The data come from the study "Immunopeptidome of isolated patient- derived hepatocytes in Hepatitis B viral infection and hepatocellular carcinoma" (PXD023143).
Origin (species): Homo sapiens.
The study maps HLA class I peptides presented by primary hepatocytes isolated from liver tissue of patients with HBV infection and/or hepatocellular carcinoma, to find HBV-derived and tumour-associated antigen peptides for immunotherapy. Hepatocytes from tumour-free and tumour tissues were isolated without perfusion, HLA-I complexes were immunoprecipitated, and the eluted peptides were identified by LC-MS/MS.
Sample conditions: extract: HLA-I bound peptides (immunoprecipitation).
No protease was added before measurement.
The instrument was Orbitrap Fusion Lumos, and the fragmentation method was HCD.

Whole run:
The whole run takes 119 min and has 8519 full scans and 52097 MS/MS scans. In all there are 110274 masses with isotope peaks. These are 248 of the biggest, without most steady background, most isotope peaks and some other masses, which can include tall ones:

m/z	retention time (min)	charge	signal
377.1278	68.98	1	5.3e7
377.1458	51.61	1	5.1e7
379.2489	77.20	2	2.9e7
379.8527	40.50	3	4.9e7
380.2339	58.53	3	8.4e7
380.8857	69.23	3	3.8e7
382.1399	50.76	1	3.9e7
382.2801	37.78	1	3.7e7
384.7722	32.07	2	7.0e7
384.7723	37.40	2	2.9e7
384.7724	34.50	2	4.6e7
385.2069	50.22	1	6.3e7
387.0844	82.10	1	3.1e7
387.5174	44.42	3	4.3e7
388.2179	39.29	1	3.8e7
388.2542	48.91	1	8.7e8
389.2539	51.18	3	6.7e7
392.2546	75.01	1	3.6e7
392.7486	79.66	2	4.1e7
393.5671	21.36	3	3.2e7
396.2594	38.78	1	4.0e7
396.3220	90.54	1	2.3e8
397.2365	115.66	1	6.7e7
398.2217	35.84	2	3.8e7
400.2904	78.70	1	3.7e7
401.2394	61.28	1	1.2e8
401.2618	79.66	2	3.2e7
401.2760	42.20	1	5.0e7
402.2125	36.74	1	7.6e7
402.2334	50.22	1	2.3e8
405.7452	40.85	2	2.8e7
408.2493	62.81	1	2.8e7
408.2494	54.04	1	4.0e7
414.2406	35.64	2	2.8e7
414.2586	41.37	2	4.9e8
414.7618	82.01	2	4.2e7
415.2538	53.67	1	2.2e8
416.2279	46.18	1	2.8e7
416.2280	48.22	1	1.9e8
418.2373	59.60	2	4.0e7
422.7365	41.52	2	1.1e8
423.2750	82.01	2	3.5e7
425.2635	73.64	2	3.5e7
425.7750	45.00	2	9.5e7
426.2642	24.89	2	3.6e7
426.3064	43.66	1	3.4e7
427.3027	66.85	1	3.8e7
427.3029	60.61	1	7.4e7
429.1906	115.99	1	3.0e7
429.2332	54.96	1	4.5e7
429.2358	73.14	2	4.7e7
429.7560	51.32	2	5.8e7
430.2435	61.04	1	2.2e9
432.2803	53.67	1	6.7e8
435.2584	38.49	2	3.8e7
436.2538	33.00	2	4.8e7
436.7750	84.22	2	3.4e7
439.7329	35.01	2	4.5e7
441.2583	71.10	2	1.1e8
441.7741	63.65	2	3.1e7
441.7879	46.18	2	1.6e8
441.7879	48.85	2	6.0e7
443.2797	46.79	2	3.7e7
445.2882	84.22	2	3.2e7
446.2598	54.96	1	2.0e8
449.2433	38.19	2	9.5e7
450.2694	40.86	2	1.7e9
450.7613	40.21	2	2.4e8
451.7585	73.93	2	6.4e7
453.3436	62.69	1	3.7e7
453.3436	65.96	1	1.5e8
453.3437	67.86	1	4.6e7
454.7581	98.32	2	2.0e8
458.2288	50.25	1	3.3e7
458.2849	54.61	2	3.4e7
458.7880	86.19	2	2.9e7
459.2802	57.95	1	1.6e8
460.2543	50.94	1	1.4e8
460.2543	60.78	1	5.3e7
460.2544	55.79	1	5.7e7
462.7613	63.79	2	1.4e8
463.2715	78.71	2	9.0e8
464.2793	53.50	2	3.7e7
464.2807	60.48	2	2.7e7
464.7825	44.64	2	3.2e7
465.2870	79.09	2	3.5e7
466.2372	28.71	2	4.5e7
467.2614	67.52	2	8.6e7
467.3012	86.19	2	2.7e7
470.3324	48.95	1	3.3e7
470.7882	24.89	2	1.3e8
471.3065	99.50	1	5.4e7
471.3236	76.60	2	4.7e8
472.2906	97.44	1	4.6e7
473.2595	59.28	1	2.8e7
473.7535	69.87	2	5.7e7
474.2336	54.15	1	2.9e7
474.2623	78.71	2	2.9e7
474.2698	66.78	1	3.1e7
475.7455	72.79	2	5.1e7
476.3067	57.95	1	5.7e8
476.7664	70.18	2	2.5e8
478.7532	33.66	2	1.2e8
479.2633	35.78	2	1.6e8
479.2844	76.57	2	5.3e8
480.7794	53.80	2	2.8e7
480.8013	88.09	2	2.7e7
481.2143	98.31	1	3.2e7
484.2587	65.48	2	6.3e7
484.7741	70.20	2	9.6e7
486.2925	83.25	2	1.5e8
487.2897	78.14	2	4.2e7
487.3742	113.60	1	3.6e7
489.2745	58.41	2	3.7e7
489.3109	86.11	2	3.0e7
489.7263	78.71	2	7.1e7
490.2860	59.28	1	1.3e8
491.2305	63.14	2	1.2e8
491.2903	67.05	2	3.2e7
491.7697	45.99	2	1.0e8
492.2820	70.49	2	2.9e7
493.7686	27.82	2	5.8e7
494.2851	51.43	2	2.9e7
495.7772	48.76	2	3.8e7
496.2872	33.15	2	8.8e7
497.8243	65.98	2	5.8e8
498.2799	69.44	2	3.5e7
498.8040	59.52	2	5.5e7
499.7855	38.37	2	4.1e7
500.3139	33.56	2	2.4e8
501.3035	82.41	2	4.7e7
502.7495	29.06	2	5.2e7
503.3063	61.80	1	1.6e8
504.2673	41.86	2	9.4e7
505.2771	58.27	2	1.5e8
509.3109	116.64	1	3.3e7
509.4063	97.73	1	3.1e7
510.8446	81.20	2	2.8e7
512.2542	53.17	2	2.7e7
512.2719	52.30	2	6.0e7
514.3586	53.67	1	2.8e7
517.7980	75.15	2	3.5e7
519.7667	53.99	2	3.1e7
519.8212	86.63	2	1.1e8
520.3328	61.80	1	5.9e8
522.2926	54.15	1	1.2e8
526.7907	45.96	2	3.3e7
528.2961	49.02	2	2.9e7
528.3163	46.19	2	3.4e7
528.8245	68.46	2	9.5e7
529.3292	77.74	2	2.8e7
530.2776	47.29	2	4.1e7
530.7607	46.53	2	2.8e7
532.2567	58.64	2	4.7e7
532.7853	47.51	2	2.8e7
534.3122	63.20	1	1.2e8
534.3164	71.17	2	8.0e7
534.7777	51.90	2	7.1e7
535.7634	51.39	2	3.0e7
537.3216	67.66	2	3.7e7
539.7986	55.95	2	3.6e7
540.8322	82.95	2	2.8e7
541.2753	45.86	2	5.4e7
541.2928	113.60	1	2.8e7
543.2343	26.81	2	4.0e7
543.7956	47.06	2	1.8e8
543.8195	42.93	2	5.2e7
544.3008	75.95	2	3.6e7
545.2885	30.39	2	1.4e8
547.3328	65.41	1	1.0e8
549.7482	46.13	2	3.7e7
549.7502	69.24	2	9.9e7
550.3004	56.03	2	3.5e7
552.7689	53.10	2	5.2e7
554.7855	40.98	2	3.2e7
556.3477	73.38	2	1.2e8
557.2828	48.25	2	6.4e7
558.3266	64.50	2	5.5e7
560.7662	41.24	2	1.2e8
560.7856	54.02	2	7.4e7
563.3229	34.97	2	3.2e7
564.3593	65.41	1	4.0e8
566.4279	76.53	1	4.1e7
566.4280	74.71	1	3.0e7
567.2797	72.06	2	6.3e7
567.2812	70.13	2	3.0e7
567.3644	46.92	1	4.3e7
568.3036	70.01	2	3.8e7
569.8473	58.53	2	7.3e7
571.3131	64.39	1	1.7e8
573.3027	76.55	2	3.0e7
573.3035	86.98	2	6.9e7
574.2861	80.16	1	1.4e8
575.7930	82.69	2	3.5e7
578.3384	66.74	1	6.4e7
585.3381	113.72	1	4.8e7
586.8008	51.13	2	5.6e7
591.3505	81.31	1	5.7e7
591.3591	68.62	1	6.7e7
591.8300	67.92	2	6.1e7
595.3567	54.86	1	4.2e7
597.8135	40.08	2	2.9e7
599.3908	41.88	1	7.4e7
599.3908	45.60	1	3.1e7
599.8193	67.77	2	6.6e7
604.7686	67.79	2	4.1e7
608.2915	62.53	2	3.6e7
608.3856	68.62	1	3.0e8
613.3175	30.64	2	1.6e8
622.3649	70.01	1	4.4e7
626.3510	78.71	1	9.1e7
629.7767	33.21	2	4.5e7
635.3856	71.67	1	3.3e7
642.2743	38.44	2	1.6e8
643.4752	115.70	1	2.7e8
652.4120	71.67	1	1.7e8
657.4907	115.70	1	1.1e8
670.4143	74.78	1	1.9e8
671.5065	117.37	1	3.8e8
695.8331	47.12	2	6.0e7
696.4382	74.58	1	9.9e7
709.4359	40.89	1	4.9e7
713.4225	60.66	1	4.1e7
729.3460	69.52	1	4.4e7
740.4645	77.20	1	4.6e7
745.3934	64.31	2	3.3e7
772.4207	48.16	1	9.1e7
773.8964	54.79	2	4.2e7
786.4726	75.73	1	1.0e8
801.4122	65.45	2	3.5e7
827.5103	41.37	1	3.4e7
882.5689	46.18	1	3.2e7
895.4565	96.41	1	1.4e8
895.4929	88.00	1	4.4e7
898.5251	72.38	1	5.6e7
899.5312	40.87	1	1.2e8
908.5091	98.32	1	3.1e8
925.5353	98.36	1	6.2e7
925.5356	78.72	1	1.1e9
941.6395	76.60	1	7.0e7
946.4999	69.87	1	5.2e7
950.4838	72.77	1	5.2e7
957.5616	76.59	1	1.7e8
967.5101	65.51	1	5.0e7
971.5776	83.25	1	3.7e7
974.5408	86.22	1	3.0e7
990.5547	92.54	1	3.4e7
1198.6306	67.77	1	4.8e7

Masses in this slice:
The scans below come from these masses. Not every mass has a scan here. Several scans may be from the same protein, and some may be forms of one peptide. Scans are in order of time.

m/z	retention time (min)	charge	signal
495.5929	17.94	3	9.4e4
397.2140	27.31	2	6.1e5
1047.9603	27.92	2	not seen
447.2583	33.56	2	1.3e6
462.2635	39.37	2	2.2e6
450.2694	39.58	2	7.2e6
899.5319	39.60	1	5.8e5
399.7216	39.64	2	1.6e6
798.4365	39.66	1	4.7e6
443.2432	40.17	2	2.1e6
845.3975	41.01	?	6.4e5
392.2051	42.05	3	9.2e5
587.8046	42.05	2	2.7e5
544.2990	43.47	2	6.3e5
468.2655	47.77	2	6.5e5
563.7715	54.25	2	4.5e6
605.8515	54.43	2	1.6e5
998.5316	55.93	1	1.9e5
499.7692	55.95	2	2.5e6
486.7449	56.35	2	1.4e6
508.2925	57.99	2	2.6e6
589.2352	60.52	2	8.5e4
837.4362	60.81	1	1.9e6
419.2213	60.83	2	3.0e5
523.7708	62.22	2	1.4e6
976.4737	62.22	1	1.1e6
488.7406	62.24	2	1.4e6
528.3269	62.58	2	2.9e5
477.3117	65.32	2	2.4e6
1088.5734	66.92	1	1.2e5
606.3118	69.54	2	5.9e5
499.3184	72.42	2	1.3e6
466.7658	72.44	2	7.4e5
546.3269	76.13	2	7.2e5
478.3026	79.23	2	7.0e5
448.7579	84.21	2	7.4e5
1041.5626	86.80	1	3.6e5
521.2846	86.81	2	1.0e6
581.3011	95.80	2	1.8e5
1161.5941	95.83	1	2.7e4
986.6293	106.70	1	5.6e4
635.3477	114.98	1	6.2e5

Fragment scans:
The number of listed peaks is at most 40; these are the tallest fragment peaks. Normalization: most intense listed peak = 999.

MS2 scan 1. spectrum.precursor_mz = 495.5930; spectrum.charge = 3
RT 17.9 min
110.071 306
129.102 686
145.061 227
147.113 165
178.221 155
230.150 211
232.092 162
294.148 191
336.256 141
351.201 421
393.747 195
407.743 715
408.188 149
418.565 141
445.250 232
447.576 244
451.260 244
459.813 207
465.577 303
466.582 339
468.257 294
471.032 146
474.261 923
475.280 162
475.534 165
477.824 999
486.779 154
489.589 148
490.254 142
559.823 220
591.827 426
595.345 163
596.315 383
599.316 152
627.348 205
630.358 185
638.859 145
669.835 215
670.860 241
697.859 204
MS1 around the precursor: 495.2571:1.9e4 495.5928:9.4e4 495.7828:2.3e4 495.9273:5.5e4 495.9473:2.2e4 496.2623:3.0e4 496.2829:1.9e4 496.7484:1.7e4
Labelled peaks: precursor-CH4SO+++ at 474.261, y1-H2O at 129.102, y10++ at 591.827, b12++ at 596.315, y13+++ at 466.582, immonium H at 110.071, y12+++ at 447.576, y12++ at 670.860, y8++ at 445.250, b2 at 145.061, y10-CH4SO++ at 559.823, b13++ at 669.835, y2-CH4SO at 230.150, y11++ at 627.348, y2 at 294.148, y1 at 147.113, y11-CH4SO++ at 595.345, b3 at 232.092, precursor-H2O+++ at 489.589, y12-CH4SO++ at 638.859, y11+++ at 418.565
Putative IDs:
- SGSAHRPKAAVEM[Oxidation]K, probability 90%

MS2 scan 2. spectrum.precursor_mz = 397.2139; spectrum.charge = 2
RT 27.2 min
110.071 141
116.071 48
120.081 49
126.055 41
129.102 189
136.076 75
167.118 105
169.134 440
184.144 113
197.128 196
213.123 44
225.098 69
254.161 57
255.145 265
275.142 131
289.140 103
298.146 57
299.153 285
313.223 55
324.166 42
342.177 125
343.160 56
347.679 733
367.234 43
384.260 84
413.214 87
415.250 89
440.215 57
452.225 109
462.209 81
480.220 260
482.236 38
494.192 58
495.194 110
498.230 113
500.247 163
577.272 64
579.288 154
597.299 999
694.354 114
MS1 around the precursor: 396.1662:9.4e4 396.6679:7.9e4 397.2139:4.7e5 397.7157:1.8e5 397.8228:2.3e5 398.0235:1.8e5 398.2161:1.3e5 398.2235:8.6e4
Labelled peaks: y6 at 597.299, y7++ at 347.679, a2 at 169.134, y6++ at 299.153, y2 at 255.145, internal PSASH at 480.220, b2 at 197.128, y5 at 500.247, y6-H2O at 579.288, immonium H at 110.071, y3 at 342.177, y7 at 694.354, y4 at 413.214, internal SH at 225.098, internal PPSASH at 577.272, internal PPSAS at 440.215, internal PSAS at 343.160, y3-H2O at 324.166, y5-H2O at 482.236
Putative IDs:
- VPPSASHV, probability 99%

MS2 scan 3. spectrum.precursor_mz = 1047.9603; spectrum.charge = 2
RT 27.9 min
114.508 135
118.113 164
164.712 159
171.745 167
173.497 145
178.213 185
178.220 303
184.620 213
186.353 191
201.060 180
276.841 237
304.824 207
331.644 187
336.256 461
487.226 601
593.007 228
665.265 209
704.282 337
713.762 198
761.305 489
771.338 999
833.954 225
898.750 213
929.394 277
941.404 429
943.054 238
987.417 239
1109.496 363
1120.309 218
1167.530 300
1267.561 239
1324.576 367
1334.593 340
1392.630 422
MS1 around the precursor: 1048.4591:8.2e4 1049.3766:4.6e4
Labelled peaks: nothing assigned
Putative IDs: no confident match

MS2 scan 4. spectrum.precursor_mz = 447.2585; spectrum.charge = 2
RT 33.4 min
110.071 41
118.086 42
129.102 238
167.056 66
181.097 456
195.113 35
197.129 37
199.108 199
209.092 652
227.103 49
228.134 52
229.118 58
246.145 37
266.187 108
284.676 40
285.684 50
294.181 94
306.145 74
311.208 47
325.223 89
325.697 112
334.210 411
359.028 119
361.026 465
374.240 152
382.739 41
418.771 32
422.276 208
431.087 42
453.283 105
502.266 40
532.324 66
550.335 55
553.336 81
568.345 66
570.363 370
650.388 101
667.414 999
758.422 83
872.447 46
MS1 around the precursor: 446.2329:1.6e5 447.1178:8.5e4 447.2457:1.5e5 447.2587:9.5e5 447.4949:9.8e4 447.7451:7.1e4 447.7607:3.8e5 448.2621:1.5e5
Labelled peaks: y6 at 667.414, b2-H2O at 209.092, y6++ at 334.210, y5 at 570.363, internal PPVK at 422.276, a2 at 199.108, y3 at 374.240, y6-NH3++ at 325.697, internal PVKQ at 453.283, y6-NH3 at 650.388, internal PPV at 294.181, internal PVK at 325.223, b7-H2O at 758.422, y5-NH3 at 553.336, b3-H2O at 306.145, y2-NH3 at 229.118, internal PPVKQ at 550.335, y2-H2O at 228.134, y5++ at 285.684, b2 at 227.103, y1 at 118.086, y7++ at 382.739, b5-H2O at 502.266, y2 at 246.145, internal PV at 197.129, internal PP at 195.113
Putative IDs:
- EPPPVKQV, probability 95%

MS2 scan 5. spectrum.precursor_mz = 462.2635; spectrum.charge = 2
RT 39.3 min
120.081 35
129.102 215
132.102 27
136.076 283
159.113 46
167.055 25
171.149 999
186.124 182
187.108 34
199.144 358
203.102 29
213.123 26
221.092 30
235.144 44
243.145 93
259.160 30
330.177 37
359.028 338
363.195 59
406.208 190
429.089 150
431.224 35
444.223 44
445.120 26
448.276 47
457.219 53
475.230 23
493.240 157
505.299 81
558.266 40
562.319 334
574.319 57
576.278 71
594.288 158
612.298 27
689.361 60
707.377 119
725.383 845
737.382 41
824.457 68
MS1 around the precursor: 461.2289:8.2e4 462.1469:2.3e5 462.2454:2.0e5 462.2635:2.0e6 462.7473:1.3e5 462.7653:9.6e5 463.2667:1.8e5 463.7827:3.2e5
Labelled peaks: a2 at 171.149, y7 at 725.383, b2 at 199.144, y6 at 562.319, immonium Y at 136.076, internal YGGK at 406.208, internal GK at 186.124, y7-H2O at 707.377, internal GGK at 243.145, y5 at 505.299, y8 at 824.457, y7++ at 363.195, y4 at 448.276, internal GGKS at 330.177, internal YG at 221.092, y1 at 132.102
Putative IDs:
- VVYGGKSTI, probability 99%

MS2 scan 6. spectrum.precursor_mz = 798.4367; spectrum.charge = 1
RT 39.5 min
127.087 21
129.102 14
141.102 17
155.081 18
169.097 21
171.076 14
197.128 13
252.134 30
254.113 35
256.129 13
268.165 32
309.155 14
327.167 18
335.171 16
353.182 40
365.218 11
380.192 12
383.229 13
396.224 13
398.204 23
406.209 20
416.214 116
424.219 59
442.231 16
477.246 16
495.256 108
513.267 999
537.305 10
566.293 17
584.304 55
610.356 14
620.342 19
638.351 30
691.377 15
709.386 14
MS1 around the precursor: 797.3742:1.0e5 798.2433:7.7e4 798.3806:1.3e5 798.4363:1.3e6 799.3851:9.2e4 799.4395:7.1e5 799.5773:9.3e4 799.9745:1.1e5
Labelled peaks: y6 at 513.267, y5 at 416.214, y6-H2O at 495.256, internal PPGTA at 424.219, y7 at 584.304, internal PPGT at 353.182, b7 at 638.351, internal PPG at 252.134, y5-H2O at 398.204, internal AP at 169.097, internal PG-CO at 127.087, b7-H2O at 620.342, internal PGTA at 327.167, internal PG at 155.081, internal AP-CO at 141.102, y7-H2O at 566.293, b8-H2O at 691.377, b8 at 709.386, a7 at 610.356, b4 at 383.229, internal PGT at 256.129, b4-H2O at 365.218, b6 at 537.305
Putative IDs:
- ITAPPGTAA, probability 99%

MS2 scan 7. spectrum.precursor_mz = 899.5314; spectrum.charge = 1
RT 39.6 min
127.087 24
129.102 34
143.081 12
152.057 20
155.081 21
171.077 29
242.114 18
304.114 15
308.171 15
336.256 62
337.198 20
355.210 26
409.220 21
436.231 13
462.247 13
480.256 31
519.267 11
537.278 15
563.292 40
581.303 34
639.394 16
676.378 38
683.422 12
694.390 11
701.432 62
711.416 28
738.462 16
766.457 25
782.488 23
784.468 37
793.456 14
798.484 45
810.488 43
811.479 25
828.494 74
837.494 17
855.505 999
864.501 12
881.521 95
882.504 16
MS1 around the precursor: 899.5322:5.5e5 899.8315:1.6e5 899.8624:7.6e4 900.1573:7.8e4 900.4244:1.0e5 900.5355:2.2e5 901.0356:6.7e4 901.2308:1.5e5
Labelled peaks: precursor-H2O at 881.521, y7 at 701.432, y8 at 798.484, b8 at 810.488, b6-NH3 at 581.303, b5-NH3 at 480.256, b7 at 711.416, b3 at 355.210, a8 at 782.488, b4-NH3 at 409.220, precursor-NH3 at 882.504, b8-NH3 at 793.456, y7-H2O at 683.422, b7-NH3 at 694.390
Putative IDs:
- TPRAATIVA, probability 99%

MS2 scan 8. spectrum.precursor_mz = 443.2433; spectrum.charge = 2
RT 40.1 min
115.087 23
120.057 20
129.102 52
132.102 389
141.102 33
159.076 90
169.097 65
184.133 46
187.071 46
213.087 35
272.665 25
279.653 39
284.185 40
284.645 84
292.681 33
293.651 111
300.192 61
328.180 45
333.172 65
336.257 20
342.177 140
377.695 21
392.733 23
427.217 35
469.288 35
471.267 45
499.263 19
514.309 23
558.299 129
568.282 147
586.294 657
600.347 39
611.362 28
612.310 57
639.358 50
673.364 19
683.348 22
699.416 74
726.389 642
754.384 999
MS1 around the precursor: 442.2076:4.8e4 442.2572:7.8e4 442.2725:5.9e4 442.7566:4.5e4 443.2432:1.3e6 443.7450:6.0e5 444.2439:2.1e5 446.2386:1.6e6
Labelled peaks: b8 at 754.384, b6 at 586.294, a8 at 726.389, y1 at 132.102, b6-H2O at 568.282, b7++ at 342.177, a6 at 558.299, b6++ at 293.651, a2 at 159.076, b6-H2O++ at 284.645, y7 at 699.416, b7-H2O++ at 333.172, internal PA at 169.097, y3 at 300.192, b2 at 187.071, a5 at 471.267, y6 at 600.347, internal PA-CO at 141.102, b7 at 683.348, b8++ at 377.695, b5 at 499.263
Putative IDs:
- DAVRGSPAI, probability 99%

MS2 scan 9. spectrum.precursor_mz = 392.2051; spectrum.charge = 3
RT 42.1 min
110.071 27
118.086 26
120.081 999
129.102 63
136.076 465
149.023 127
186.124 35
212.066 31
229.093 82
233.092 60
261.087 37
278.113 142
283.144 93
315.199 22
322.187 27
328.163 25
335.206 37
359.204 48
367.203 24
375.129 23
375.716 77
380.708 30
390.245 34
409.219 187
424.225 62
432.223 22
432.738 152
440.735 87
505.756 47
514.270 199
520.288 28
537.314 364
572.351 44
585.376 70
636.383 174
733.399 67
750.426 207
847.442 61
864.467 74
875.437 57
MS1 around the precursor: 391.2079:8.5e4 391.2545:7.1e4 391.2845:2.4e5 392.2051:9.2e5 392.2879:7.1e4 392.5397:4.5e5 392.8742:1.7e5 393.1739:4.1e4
Labelled peaks: immonium F at 120.081, immonium Y at 136.076, y4 at 537.314, y6 at 750.426, y8++ at 514.270, y3 at 409.219, y5 at 636.383, y7++ at 432.738, internal YN at 278.113, a2 at 283.144, internal NN at 229.093, y6++ at 375.716, y7 at 864.467, y6-NH3 at 733.399, y7-NH3++ at 424.225, y7-NH3 at 847.442, y8-NH3++ at 505.756, y4-NH3 at 520.288, y2 at 322.187, internal NNV at 328.163, y6-NH3++ at 367.203
Putative IDs:
- FYNNVKSRF, probability 99%

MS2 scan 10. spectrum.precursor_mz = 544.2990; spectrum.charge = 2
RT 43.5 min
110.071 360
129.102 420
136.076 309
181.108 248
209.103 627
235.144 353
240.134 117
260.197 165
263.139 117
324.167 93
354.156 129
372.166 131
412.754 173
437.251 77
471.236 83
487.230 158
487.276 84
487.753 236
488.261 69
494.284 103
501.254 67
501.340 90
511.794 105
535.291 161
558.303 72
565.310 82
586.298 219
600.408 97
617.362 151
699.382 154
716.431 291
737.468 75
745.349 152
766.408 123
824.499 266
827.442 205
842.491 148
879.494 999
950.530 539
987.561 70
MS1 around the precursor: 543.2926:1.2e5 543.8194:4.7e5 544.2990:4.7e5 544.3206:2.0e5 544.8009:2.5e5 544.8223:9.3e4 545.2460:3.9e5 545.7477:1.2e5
Labelled peaks: y7 at 879.494, b2 at 209.103, y8 at 950.530, immonium H at 110.071, immonium Y at 136.076, y6 at 716.431, a2 at 181.108, precursor-H2O++ at 535.291, y5 at 617.362, b3 at 372.166, b3-H2O at 354.156, b4 at 471.236
Putative IDs:
- HAYVVTERI, probability 99%
Probably co-isolated: VYSHVIQKL, 2+, precursor 543.82. Ions: y2 at 260.197, b2 at 263.139, b4 at 487.230, y4 at 501.340, b5 at 586.298, y5 at 600.408, b6 at 699.382, y6 at 737.468, y7 at 824.499, b7 at 827.442, y8 at 987.561

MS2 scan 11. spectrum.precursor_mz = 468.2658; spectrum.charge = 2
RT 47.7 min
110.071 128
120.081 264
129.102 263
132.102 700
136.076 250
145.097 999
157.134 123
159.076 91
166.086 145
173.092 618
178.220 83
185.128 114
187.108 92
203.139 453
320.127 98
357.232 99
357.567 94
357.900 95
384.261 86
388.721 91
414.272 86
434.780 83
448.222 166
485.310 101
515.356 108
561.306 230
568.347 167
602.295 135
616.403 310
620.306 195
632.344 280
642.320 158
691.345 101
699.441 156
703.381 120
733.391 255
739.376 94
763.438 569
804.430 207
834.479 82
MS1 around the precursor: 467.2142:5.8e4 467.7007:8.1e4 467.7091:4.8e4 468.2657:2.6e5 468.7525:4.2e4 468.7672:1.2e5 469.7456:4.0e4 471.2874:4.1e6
Labelled peaks: a2 at 145.097, y1 at 132.102, b2 at 173.092, y7 at 763.438, y2 at 203.139, y6 at 616.403, b7 at 733.391, b8 at 804.430, b6 at 620.306, internal AM[Oxidation]TK at 448.222, y7-CH4SO at 699.441, b6-H2O at 602.295, y2-H2O at 185.128, y5 at 515.356, b3 at 320.127, internal KALA at 384.261, internal TKAL at 414.272, y8 at 834.479
Putative IDs:
- TAM[Oxidation]TKALAL, probability 99%

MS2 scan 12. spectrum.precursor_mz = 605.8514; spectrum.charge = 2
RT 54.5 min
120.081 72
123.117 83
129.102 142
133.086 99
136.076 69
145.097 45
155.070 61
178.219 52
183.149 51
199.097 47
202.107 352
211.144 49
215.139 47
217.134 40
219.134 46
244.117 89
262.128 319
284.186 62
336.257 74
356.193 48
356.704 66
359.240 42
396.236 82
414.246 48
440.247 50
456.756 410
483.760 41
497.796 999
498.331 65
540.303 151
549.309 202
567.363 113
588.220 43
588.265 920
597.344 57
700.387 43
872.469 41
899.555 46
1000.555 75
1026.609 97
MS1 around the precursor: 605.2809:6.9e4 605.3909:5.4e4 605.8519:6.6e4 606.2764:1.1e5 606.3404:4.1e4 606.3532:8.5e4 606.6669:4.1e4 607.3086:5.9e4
Labelled peaks: y9++ at 549.309, b9++ at 540.303, y8 at 1000.555, immonium F at 120.081, a2 at 183.149, b2 at 211.144, y3 at 356.193, y2 at 219.134
Putative IDs:
- LPFQKIQHSI, probability 90%

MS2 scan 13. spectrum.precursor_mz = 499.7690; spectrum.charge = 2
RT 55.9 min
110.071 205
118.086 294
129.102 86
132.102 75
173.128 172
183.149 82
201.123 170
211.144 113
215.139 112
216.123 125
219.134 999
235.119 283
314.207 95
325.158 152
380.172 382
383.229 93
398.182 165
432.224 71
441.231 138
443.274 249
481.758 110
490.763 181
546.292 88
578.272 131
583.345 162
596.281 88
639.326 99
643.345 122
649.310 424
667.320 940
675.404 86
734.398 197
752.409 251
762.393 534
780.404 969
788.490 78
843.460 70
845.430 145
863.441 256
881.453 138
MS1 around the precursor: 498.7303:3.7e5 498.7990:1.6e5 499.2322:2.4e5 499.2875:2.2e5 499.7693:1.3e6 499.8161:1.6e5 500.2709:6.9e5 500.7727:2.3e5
Labelled peaks: y2 at 219.134, b7 at 780.404, b6 at 667.320, b7-H2O at 762.393, b6-H2O at 649.310, b3-H2O at 380.172, y1 at 118.086, b2 at 235.119, b8-H2O at 863.441, a7 at 752.409, immonium H at 110.071, precursor-H2O++ at 490.763, y2-H2O at 201.123, b3 at 398.182, y6-H2O at 583.345, b6-H2O++ at 325.158, b8 at 881.453, b8++ at 441.231, b5-H2O at 578.272, internal PYPTAL at 643.345, internal LT at 215.139, a6 at 639.326, y3-H2O at 314.207, internal PTAL at 383.229, b5 at 596.281, b8-H2O++ at 432.224, y8-H2O at 843.460
Putative IDs:
- HPYPTALTV, probability 99%

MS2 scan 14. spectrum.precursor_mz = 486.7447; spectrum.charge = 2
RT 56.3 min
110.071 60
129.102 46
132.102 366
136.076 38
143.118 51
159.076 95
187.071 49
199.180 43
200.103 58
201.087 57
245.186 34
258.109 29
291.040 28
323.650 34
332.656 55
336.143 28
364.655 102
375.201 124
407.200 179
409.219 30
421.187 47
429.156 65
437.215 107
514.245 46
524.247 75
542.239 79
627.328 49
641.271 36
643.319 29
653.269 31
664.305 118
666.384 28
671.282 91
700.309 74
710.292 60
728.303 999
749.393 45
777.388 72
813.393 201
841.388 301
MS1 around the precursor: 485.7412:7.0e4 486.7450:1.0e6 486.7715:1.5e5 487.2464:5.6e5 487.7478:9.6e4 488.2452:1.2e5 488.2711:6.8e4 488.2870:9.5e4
Labelled peaks: b7 at 728.303, y1 at 132.102, b8 at 841.388, a8 at 813.393, b7-CH4SO at 664.305, b4 at 437.215, b7++ at 364.655, a2 at 159.076, b6 at 671.282, b5 at 524.247, a7 at 700.309, b8-CH4SO at 777.388, internal HSM[Oxidation]G at 429.156, immonium H at 110.071, b7-H2O at 710.292, b2 at 187.071, y2 at 245.186, b6-H2O at 653.269, a4 at 409.219, b6++ at 336.143
Putative IDs:
- DAIHSM[Oxidation]GLI, probability 99%

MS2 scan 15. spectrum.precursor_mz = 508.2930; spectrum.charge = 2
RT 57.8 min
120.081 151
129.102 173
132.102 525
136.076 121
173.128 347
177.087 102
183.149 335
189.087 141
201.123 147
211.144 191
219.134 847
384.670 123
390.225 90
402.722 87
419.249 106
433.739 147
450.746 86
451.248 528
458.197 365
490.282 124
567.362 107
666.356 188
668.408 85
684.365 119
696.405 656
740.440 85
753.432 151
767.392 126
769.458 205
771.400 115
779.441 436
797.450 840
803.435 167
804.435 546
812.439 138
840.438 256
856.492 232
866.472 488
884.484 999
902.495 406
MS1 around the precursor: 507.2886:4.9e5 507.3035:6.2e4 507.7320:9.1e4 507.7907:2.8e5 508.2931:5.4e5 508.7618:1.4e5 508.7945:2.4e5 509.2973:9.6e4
Labelled peaks: b8 at 884.484, y2 at 219.134, b7 at 797.450, b6 at 696.405, y1 at 132.102, b8-H2O at 866.472, b7-H2O at 779.441, y8 at 902.495, a2 at 183.149, a8 at 856.492, a7 at 769.458, b2 at 211.144, b8-H2O++ at 433.739, y2-H2O at 201.123, internal TS at 189.087, internal PRLSET at 684.365, b5 at 567.362, b7-H2O++ at 390.225, a6 at 668.408
Putative IDs:
- LPRLSETSI, probability 99%

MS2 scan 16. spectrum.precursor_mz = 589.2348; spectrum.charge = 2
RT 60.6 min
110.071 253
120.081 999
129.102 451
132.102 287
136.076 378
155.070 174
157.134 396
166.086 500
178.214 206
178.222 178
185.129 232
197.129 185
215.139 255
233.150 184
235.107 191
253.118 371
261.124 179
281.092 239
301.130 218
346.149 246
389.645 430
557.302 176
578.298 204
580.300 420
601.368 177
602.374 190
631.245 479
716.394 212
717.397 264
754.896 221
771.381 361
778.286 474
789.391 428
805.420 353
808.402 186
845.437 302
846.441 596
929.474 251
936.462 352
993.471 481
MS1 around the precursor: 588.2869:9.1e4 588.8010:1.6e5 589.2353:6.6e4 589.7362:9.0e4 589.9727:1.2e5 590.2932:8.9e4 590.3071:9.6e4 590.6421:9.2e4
Labelled peaks: immonium F at 120.081, y1 at 166.086, b5 at 631.245, b6 at 778.286, b6++ at 389.645, immonium Y at 136.076, y2 at 253.118, immonium H at 110.071, b2 at 301.130, y2-H2O at 235.107
Putative IDs:
- HYSENM[Oxidation]FSF, probability 99%

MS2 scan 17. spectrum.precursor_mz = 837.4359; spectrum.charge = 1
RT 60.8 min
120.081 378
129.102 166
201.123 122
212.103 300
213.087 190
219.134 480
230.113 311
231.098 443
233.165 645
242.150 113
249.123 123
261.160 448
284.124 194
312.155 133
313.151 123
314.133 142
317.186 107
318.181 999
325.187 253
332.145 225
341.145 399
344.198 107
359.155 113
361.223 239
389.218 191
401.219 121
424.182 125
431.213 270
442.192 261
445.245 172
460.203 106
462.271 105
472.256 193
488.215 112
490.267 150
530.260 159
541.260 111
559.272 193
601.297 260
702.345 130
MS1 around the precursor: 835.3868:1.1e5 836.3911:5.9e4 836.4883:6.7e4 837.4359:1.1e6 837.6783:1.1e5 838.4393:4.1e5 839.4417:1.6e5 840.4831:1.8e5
Labelled peaks: b3 at 318.181, a2 at 233.165, y2 at 219.134, b2 at 261.160, internal TE at 231.098, immonium F at 120.081, internal GAT at 230.113, internal GAT-H2O at 212.103, y4-H2O at 431.213, b6-H2O at 601.297, a4 at 361.223, internal TET at 332.145, y6-H2O at 559.272, b5-H2O at 472.256, b4 at 389.218, internal TE-H2O at 213.087, b5 at 490.267, internal TET-H2O at 314.133, b7-H2O at 702.345, y2-H2O at 201.123, internal GATE at 359.155, internal LGA at 242.150, a5 at 462.271
Putative IDs:
- FLGATETV, probability 95%

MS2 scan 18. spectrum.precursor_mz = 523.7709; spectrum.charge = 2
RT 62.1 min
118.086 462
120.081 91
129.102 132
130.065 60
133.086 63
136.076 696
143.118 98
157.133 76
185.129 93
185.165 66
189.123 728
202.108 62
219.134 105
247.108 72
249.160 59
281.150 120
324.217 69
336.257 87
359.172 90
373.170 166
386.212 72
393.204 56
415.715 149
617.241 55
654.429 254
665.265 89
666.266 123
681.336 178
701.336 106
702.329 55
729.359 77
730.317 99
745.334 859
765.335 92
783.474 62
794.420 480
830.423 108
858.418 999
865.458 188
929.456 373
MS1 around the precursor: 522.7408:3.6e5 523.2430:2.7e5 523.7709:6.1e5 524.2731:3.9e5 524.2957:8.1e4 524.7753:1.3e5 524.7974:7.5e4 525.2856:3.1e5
Labelled peaks: b7 at 858.418, b6 at 745.334, y2 at 189.123, b7-CH4SO at 794.420, y1 at 118.086, b8 at 929.456, b8-CH4SO at 865.458, b6-CH4SO at 681.336, b6++ at 373.170, a7 at 830.423, internal IA at 185.129, internal IA-CO at 157.133, internal PM[Oxidation]EGW at 617.241
Putative IDs:
- KPM[Oxidation]EGWIAV, probability 90%

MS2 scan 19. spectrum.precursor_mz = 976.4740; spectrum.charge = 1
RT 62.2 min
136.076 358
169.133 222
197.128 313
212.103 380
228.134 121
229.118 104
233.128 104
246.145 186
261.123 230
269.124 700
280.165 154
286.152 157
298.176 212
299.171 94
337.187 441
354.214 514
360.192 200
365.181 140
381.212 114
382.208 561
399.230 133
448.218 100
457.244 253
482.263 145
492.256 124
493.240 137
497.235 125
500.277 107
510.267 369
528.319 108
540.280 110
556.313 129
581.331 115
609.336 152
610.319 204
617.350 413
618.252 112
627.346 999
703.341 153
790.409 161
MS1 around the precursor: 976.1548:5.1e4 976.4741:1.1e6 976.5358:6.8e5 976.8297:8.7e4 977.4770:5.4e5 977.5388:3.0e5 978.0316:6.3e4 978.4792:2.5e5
Labelled peaks: y6 at 627.346, internal PNG at 269.124, internal PNGL at 382.208, internal PNGLQ at 510.267, immonium Y at 136.076, y6-NH3 at 610.319, y2 at 246.145, y7 at 790.409, y4-NH3 at 399.230, y2-H2O at 228.134, b6 at 618.252, internal GLQ at 299.171
Putative IDs:
- DAYPNGLQV, probability 99%
Probably co-isolated: VPYPVTTTV, 1+, precursor 976.54. Ions: b2 at 197.128, b3 at 360.192, b4 at 457.244, b5 at 556.313, y6 at 617.350

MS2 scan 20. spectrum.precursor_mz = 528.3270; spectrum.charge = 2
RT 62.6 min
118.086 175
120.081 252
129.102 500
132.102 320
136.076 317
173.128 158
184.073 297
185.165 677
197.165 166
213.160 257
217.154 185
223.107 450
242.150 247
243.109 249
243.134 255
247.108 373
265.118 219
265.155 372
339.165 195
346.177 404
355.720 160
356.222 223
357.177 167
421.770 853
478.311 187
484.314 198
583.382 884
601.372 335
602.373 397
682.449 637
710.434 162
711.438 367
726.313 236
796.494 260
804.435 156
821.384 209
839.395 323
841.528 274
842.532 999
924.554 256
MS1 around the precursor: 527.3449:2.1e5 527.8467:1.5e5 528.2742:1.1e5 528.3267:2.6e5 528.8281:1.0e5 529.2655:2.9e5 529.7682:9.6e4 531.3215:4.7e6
Labelled peaks: b5 at 583.382, b6 at 682.449, y1 at 132.102, b7 at 796.494, b8 at 924.554, y2-NH3 at 243.134, y2-H2O at 242.150, b4 at 484.314, y3-NH3 at 357.177
Putative IDs:
- KILEVVNQI, probability 99%

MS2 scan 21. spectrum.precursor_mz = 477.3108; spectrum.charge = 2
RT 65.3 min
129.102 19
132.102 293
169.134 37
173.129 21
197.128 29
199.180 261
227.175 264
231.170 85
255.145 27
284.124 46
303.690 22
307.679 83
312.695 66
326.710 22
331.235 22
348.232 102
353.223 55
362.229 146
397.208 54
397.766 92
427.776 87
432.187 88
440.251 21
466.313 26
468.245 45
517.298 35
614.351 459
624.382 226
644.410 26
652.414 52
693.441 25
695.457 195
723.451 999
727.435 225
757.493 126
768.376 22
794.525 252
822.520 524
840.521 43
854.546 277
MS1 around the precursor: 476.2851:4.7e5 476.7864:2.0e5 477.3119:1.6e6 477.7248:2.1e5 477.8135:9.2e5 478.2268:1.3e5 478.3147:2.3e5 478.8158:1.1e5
Labelled peaks: b7 at 723.451, b8 at 822.520, y1 at 132.102, y8 at 854.546, a8 at 794.525, internal PLRVSA at 624.382, a7 at 695.457, b7++ at 362.229, y7 at 757.493, y8++ at 427.776, y2 at 231.170, b7-H2O++ at 353.223, b6 at 652.414, a2 at 169.134, b2 at 197.128, b4 at 466.313, y6 at 644.410, b6++ at 326.710
Putative IDs:
- VPLRVSAVI, probability 99%

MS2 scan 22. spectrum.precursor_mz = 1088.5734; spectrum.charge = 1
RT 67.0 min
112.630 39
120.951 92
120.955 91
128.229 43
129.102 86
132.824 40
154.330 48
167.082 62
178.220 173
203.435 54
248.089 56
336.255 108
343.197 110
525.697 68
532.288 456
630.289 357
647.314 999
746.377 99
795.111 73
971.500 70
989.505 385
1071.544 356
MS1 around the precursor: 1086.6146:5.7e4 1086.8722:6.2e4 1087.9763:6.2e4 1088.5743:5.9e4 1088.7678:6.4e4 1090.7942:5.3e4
Labelled peaks: b5 at 647.314, b4 at 532.288, b5-NH3 at 630.289, precursor-NH3 at 1071.544, y3 at 343.197, b6 at 746.377, b8 at 971.500
Putative IDs:
- RLFDDVPQV, probability 98%

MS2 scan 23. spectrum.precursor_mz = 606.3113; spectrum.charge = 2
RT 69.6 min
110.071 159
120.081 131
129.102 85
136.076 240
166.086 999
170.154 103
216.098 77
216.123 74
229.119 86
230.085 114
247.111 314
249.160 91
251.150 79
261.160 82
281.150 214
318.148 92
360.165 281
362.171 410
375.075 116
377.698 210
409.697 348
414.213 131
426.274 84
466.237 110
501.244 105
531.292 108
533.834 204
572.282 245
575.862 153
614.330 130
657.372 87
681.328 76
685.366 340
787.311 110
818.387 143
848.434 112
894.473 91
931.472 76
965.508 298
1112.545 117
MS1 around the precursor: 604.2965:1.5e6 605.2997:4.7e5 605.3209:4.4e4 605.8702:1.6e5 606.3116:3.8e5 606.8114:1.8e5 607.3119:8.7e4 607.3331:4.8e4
Labelled peaks: b7++ at 409.697, b2 at 247.111, y8 at 965.508, immonium Y at 136.076, y2 at 281.150, immonium H at 110.071, b7 at 818.387, internal LYH at 414.213, y9 at 1112.545, b8++ at 466.237, y4 at 531.292, internal SLYH at 501.244, b3 at 318.148, y7 at 894.473, b8 at 931.472, b6 at 681.328
Putative IDs:
- VM[Oxidation]ASLYHIYV, probability 99%

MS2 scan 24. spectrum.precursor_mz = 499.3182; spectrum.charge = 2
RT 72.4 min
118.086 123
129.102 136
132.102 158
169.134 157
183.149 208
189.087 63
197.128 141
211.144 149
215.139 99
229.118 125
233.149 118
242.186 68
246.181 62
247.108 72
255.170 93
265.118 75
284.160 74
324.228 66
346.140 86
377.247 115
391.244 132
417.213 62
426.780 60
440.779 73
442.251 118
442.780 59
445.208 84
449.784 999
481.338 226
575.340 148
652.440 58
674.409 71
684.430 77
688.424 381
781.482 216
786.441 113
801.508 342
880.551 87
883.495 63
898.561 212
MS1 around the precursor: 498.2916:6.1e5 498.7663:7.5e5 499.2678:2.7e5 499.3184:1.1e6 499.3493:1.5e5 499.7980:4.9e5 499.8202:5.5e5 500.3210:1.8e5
Labelled peaks: y8++ at 449.784, y6 at 688.424, y7 at 801.508, y8 at 898.561, internal PL-CO at 183.149, a2 at 169.134, internal PL at 211.144, y5 at 575.340, b2 at 197.128, y2-H2O at 229.118, y1 at 118.086, b8 at 880.551, b8++ at 440.779, internal LK at 242.186, internal PLL at 324.228, internal PLLKSL at 652.440
Putative IDs:
- VPLLKSLEV, probability 99%

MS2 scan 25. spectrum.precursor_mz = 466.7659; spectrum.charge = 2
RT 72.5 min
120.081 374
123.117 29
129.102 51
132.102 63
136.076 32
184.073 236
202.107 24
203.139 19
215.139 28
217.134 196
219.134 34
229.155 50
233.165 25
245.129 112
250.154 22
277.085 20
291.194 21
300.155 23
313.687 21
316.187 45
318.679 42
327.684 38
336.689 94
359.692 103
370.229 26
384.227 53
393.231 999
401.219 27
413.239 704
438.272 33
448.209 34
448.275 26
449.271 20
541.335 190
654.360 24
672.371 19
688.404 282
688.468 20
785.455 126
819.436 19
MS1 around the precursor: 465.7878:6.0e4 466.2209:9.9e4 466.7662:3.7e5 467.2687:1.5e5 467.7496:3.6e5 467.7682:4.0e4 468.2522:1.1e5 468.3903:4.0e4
Labelled peaks: y7++ at 393.231, y4 at 413.239, immonium F at 120.081, y6 at 688.404, a2 at 217.134, y5 at 541.335, y7 at 785.455, b2 at 245.129, y1 at 132.102, y7-H2O++ at 384.227, y3 at 316.187, y2 at 219.134, b7++ at 401.219, internal PFKPPS at 654.360
Putative IDs:
- FPFKPPSI, probability 99%

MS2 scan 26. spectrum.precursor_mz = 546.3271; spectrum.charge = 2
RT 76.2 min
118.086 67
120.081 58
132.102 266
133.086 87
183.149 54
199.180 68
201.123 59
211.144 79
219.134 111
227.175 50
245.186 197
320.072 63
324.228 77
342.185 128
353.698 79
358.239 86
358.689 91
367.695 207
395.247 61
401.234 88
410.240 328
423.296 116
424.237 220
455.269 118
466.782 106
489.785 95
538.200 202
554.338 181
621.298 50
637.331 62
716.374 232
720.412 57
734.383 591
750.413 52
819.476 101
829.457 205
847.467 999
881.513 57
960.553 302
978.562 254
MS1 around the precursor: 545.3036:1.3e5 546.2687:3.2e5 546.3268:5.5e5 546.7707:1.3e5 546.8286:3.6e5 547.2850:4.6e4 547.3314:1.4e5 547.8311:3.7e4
Labelled peaks: b8 at 847.467, b7 at 734.383, b9 at 960.553, y1 at 132.102, y9 at 978.562, b7-H2O at 716.374, b8++ at 424.237, b7++ at 367.695, b8-H2O at 829.457, y2 at 245.186, a8 at 819.476, y9++ at 489.785, b7-H2O++ at 358.689, b2 at 211.144, b3 at 324.228, y8 at 881.513, a2 at 183.149, y7-H2O at 750.413, internal PLDHGT at 621.298, y2-H2O at 227.175
Putative IDs:
- IPLDHGTLLI, probability 99%

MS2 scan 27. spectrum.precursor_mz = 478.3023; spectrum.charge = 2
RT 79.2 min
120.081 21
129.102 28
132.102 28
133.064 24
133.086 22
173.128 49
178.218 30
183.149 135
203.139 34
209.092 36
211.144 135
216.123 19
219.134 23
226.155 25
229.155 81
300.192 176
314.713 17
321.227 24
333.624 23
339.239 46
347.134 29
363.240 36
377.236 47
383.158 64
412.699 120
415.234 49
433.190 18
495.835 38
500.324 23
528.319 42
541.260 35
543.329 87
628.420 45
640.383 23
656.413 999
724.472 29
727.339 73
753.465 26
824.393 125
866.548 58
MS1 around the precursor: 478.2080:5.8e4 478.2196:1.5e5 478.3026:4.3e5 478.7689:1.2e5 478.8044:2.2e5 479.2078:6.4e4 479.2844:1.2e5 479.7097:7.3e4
Labelled peaks: b6 at 656.413, y3 at 300.192, internal PI at 211.144, internal PI-CO at 183.149, b5 at 543.329, b8 at 866.548, internal PIFG at 415.234, b7++ at 377.236, b3 at 339.239, a6 at 628.420, internal PIFGI at 528.319, y2 at 203.139, b7 at 753.465, b2 at 226.155, b3-H2O at 321.227, immonium F at 120.081
Putative IDs:
- KPIFGIPLA, probability 99%

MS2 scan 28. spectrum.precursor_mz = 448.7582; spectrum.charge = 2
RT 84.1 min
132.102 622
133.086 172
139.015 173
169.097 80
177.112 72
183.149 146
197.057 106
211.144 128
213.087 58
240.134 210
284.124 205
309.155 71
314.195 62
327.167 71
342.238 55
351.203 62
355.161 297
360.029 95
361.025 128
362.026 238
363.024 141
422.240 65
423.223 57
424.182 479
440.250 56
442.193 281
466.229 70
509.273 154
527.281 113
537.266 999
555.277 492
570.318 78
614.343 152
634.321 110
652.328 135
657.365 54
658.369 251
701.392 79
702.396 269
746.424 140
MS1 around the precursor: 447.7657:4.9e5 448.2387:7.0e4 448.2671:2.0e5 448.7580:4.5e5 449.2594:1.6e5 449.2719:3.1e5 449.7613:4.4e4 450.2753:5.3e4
Labelled peaks: b6-H2O at 537.266, y1 at 132.102, b6 at 555.277, b5-H2O at 424.182, b4 at 355.161, b5 at 442.193, internal PAA at 240.134, b3 at 284.124, internal LP-CO at 183.149, b7 at 652.328, internal LP at 211.144, a6 at 527.281, b7-H2O at 634.321, internal PA at 169.097, a4 at 327.167, b2 at 213.087, internal PAASL at 440.250, y3 at 342.238
Putative IDs:
- DPAASLPII, probability 70%
- PDQTLPIL, probability 30%
Another sequence also explains some of the peaks.

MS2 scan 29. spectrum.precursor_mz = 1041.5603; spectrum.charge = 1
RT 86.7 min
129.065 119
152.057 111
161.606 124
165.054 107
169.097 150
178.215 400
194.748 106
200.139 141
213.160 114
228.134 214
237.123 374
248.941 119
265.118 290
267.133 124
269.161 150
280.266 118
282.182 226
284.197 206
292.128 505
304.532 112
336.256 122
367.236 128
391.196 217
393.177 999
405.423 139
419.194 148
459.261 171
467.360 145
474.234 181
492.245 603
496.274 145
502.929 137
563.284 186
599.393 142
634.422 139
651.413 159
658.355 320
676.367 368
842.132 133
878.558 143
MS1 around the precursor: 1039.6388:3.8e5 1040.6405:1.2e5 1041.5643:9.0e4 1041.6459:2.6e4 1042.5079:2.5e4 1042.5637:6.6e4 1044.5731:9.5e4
Labelled peaks: b3 at 393.177, b4 at 492.245, a2 at 237.123, b6 at 676.367, b6-H2O at 658.355, b2 at 265.118, internal YQV at 391.196, internal VLA at 284.197, b4-H2O at 474.234, y2 at 267.133
Putative IDs:
- TYQVLAVTF, probability 98%

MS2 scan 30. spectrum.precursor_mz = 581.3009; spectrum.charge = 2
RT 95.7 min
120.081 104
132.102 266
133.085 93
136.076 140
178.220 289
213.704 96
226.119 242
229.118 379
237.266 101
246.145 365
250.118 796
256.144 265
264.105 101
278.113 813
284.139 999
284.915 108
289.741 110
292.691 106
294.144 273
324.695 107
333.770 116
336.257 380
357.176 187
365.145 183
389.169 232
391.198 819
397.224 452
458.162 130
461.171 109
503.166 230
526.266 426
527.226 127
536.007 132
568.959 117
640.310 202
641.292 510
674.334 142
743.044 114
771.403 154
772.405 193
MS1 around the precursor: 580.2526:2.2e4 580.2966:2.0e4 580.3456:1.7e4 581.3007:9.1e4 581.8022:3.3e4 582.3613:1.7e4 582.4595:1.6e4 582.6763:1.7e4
Labelled peaks: b3 at 391.198, b2 at 278.113, a2 at 250.118, internal IPW at 397.224, internal PWIE at 526.266, y2-NH3 at 229.118, y2 at 246.145, y1 at 132.102, internal PWIEN at 640.310, y3-H2O at 357.176, y6 at 771.403, b5 at 674.334, immonium Y at 136.076
Putative IDs:
- NYIPWIENI, probability 99%

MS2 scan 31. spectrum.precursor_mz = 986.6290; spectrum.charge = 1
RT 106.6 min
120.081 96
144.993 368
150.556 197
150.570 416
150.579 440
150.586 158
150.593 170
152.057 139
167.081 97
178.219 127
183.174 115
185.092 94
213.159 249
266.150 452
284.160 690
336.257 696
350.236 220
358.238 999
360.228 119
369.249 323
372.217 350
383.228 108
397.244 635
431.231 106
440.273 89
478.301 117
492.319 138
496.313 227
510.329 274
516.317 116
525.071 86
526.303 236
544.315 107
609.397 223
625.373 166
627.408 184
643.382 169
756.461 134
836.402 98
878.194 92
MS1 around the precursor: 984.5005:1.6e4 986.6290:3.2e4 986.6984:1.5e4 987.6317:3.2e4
Labelled peaks: b2 at 213.159, b5-H2O at 526.303, y6-H2O at 609.397, y6 at 627.408, b6 at 643.382, b6-H2O at 625.373, b7 at 756.461, b3 at 360.228, a5 at 516.317, b5 at 544.315, immonium F at 120.081
Putative IDs:
- VLFPSVILV, probability 99%

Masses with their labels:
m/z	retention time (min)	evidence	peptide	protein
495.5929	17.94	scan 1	SGSAHRPKAAVEM[Oxidation]K	SLC2A2
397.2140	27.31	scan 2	VPPSASHV	CP
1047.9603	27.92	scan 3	unknown	-
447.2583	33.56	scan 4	EPPPVKQV	PRPF31
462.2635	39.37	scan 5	VVYGGKSTI	PRPF31
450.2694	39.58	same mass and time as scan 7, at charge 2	TPRAATIVA	PRKAR2A
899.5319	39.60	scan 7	TPRAATIVA	PRKAR2A
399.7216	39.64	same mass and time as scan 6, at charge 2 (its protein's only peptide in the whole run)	ITAPPGTAA	DMAC1 (rests on one peptide)
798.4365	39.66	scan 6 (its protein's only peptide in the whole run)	ITAPPGTAA	DMAC1 (rests on one peptide)
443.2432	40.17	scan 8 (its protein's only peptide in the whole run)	DAVRGSPAI	TTR (rests on one peptide)
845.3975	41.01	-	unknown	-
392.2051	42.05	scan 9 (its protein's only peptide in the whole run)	FYNNVKSRF	MYRIP (rests on one peptide)
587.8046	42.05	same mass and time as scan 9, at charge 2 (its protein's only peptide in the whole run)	FYNNVKSRF	MYRIP (rests on one peptide)
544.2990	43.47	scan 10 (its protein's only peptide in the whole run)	HAYVVTERI	SARDH (rests on one peptide)
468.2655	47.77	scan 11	TAM[Oxidation]TKALAL	HSD17B14
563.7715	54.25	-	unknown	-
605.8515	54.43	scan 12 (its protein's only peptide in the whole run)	LPFQKIQHSI	NUTF2 (rests on one peptide)
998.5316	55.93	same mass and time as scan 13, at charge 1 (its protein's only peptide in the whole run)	HPYPTALTV	TCF7L2 (rests on one peptide)
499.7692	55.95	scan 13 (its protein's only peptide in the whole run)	HPYPTALTV	TCF7L2 (rests on one peptide)
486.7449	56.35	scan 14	DAIHSM[Oxidation]GLI	ROCK2
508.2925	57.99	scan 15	LPRLSETSI	LIMA1
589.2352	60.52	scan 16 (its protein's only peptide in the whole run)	HYSENM[Oxidation]FSF	TARS1 (rests on one peptide)
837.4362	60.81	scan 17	FLGATETV	SLC2A2
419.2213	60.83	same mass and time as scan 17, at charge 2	FLGATETV	SLC2A2
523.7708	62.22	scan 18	KPM[Oxidation]EGWIAV	MED16
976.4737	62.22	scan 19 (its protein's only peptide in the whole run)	DAYPNGLQV	ECE1 (rests on one peptide)
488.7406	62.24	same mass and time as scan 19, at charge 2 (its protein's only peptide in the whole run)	DAYPNGLQV	ECE1 (rests on one peptide)
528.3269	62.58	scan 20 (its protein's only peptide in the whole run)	KILEVVNQI	ENDOD1 (rests on one peptide)
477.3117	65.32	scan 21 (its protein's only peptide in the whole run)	VPLRVSAVI	ARHGAP31 (rests on one peptide)
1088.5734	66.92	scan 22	RLFDDVPQV	DNAAF5
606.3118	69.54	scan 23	VM[Oxidation]ASLYHIYV	HMOX1
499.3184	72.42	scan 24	VPLLKSLEV	PRKAR2A
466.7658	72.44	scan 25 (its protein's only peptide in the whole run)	FPFKPPSI	UBE2J2 (rests on one peptide)
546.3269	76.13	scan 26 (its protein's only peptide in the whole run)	IPLDHGTLLI	ALKBH3 (rests on one peptide)
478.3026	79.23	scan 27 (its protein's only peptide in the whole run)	KPIFGIPLA	RALBP1 (rests on one peptide)
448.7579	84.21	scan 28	DPAASLPII (uncertain)	CEP44, if the peptide is right
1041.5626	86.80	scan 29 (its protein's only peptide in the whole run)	TYQVLAVTF	SNRNP40 (rests on one peptide)
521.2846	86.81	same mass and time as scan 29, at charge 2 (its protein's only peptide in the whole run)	TYQVLAVTF	SNRNP40 (rests on one peptide)
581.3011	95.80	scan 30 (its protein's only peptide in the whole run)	NYIPWIENI	MASP2 (rests on one peptide)
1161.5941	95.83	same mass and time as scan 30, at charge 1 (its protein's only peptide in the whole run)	NYIPWIENI	MASP2 (rests on one peptide)
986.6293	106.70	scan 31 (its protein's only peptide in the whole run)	VLFPSVILV	SLC17A4 (rests on one peptide)
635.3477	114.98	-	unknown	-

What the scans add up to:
- Scans 1 and 17: 2 peptides of Solute carrier family 2, facilitated glucose transporter member 2 (SLC2A2, P11168). These scans cover residues 503-524 of its 524 residues.
- Scans 4 and 5: 2 peptides of U4/U6 small nuclear ribonucleoprotein Prp31 (PRPF31, Q8WWY3). These scans cover residues 333-340 and 433-441 of its 499 residues.
- Scans 7 and 24: 2 peptides of cAMP-dependent protein kinase type II-alpha regulatory subunit (PRKAR2A, P13861). These scans cover residues 215-223 and 259-267 of its 404 residues.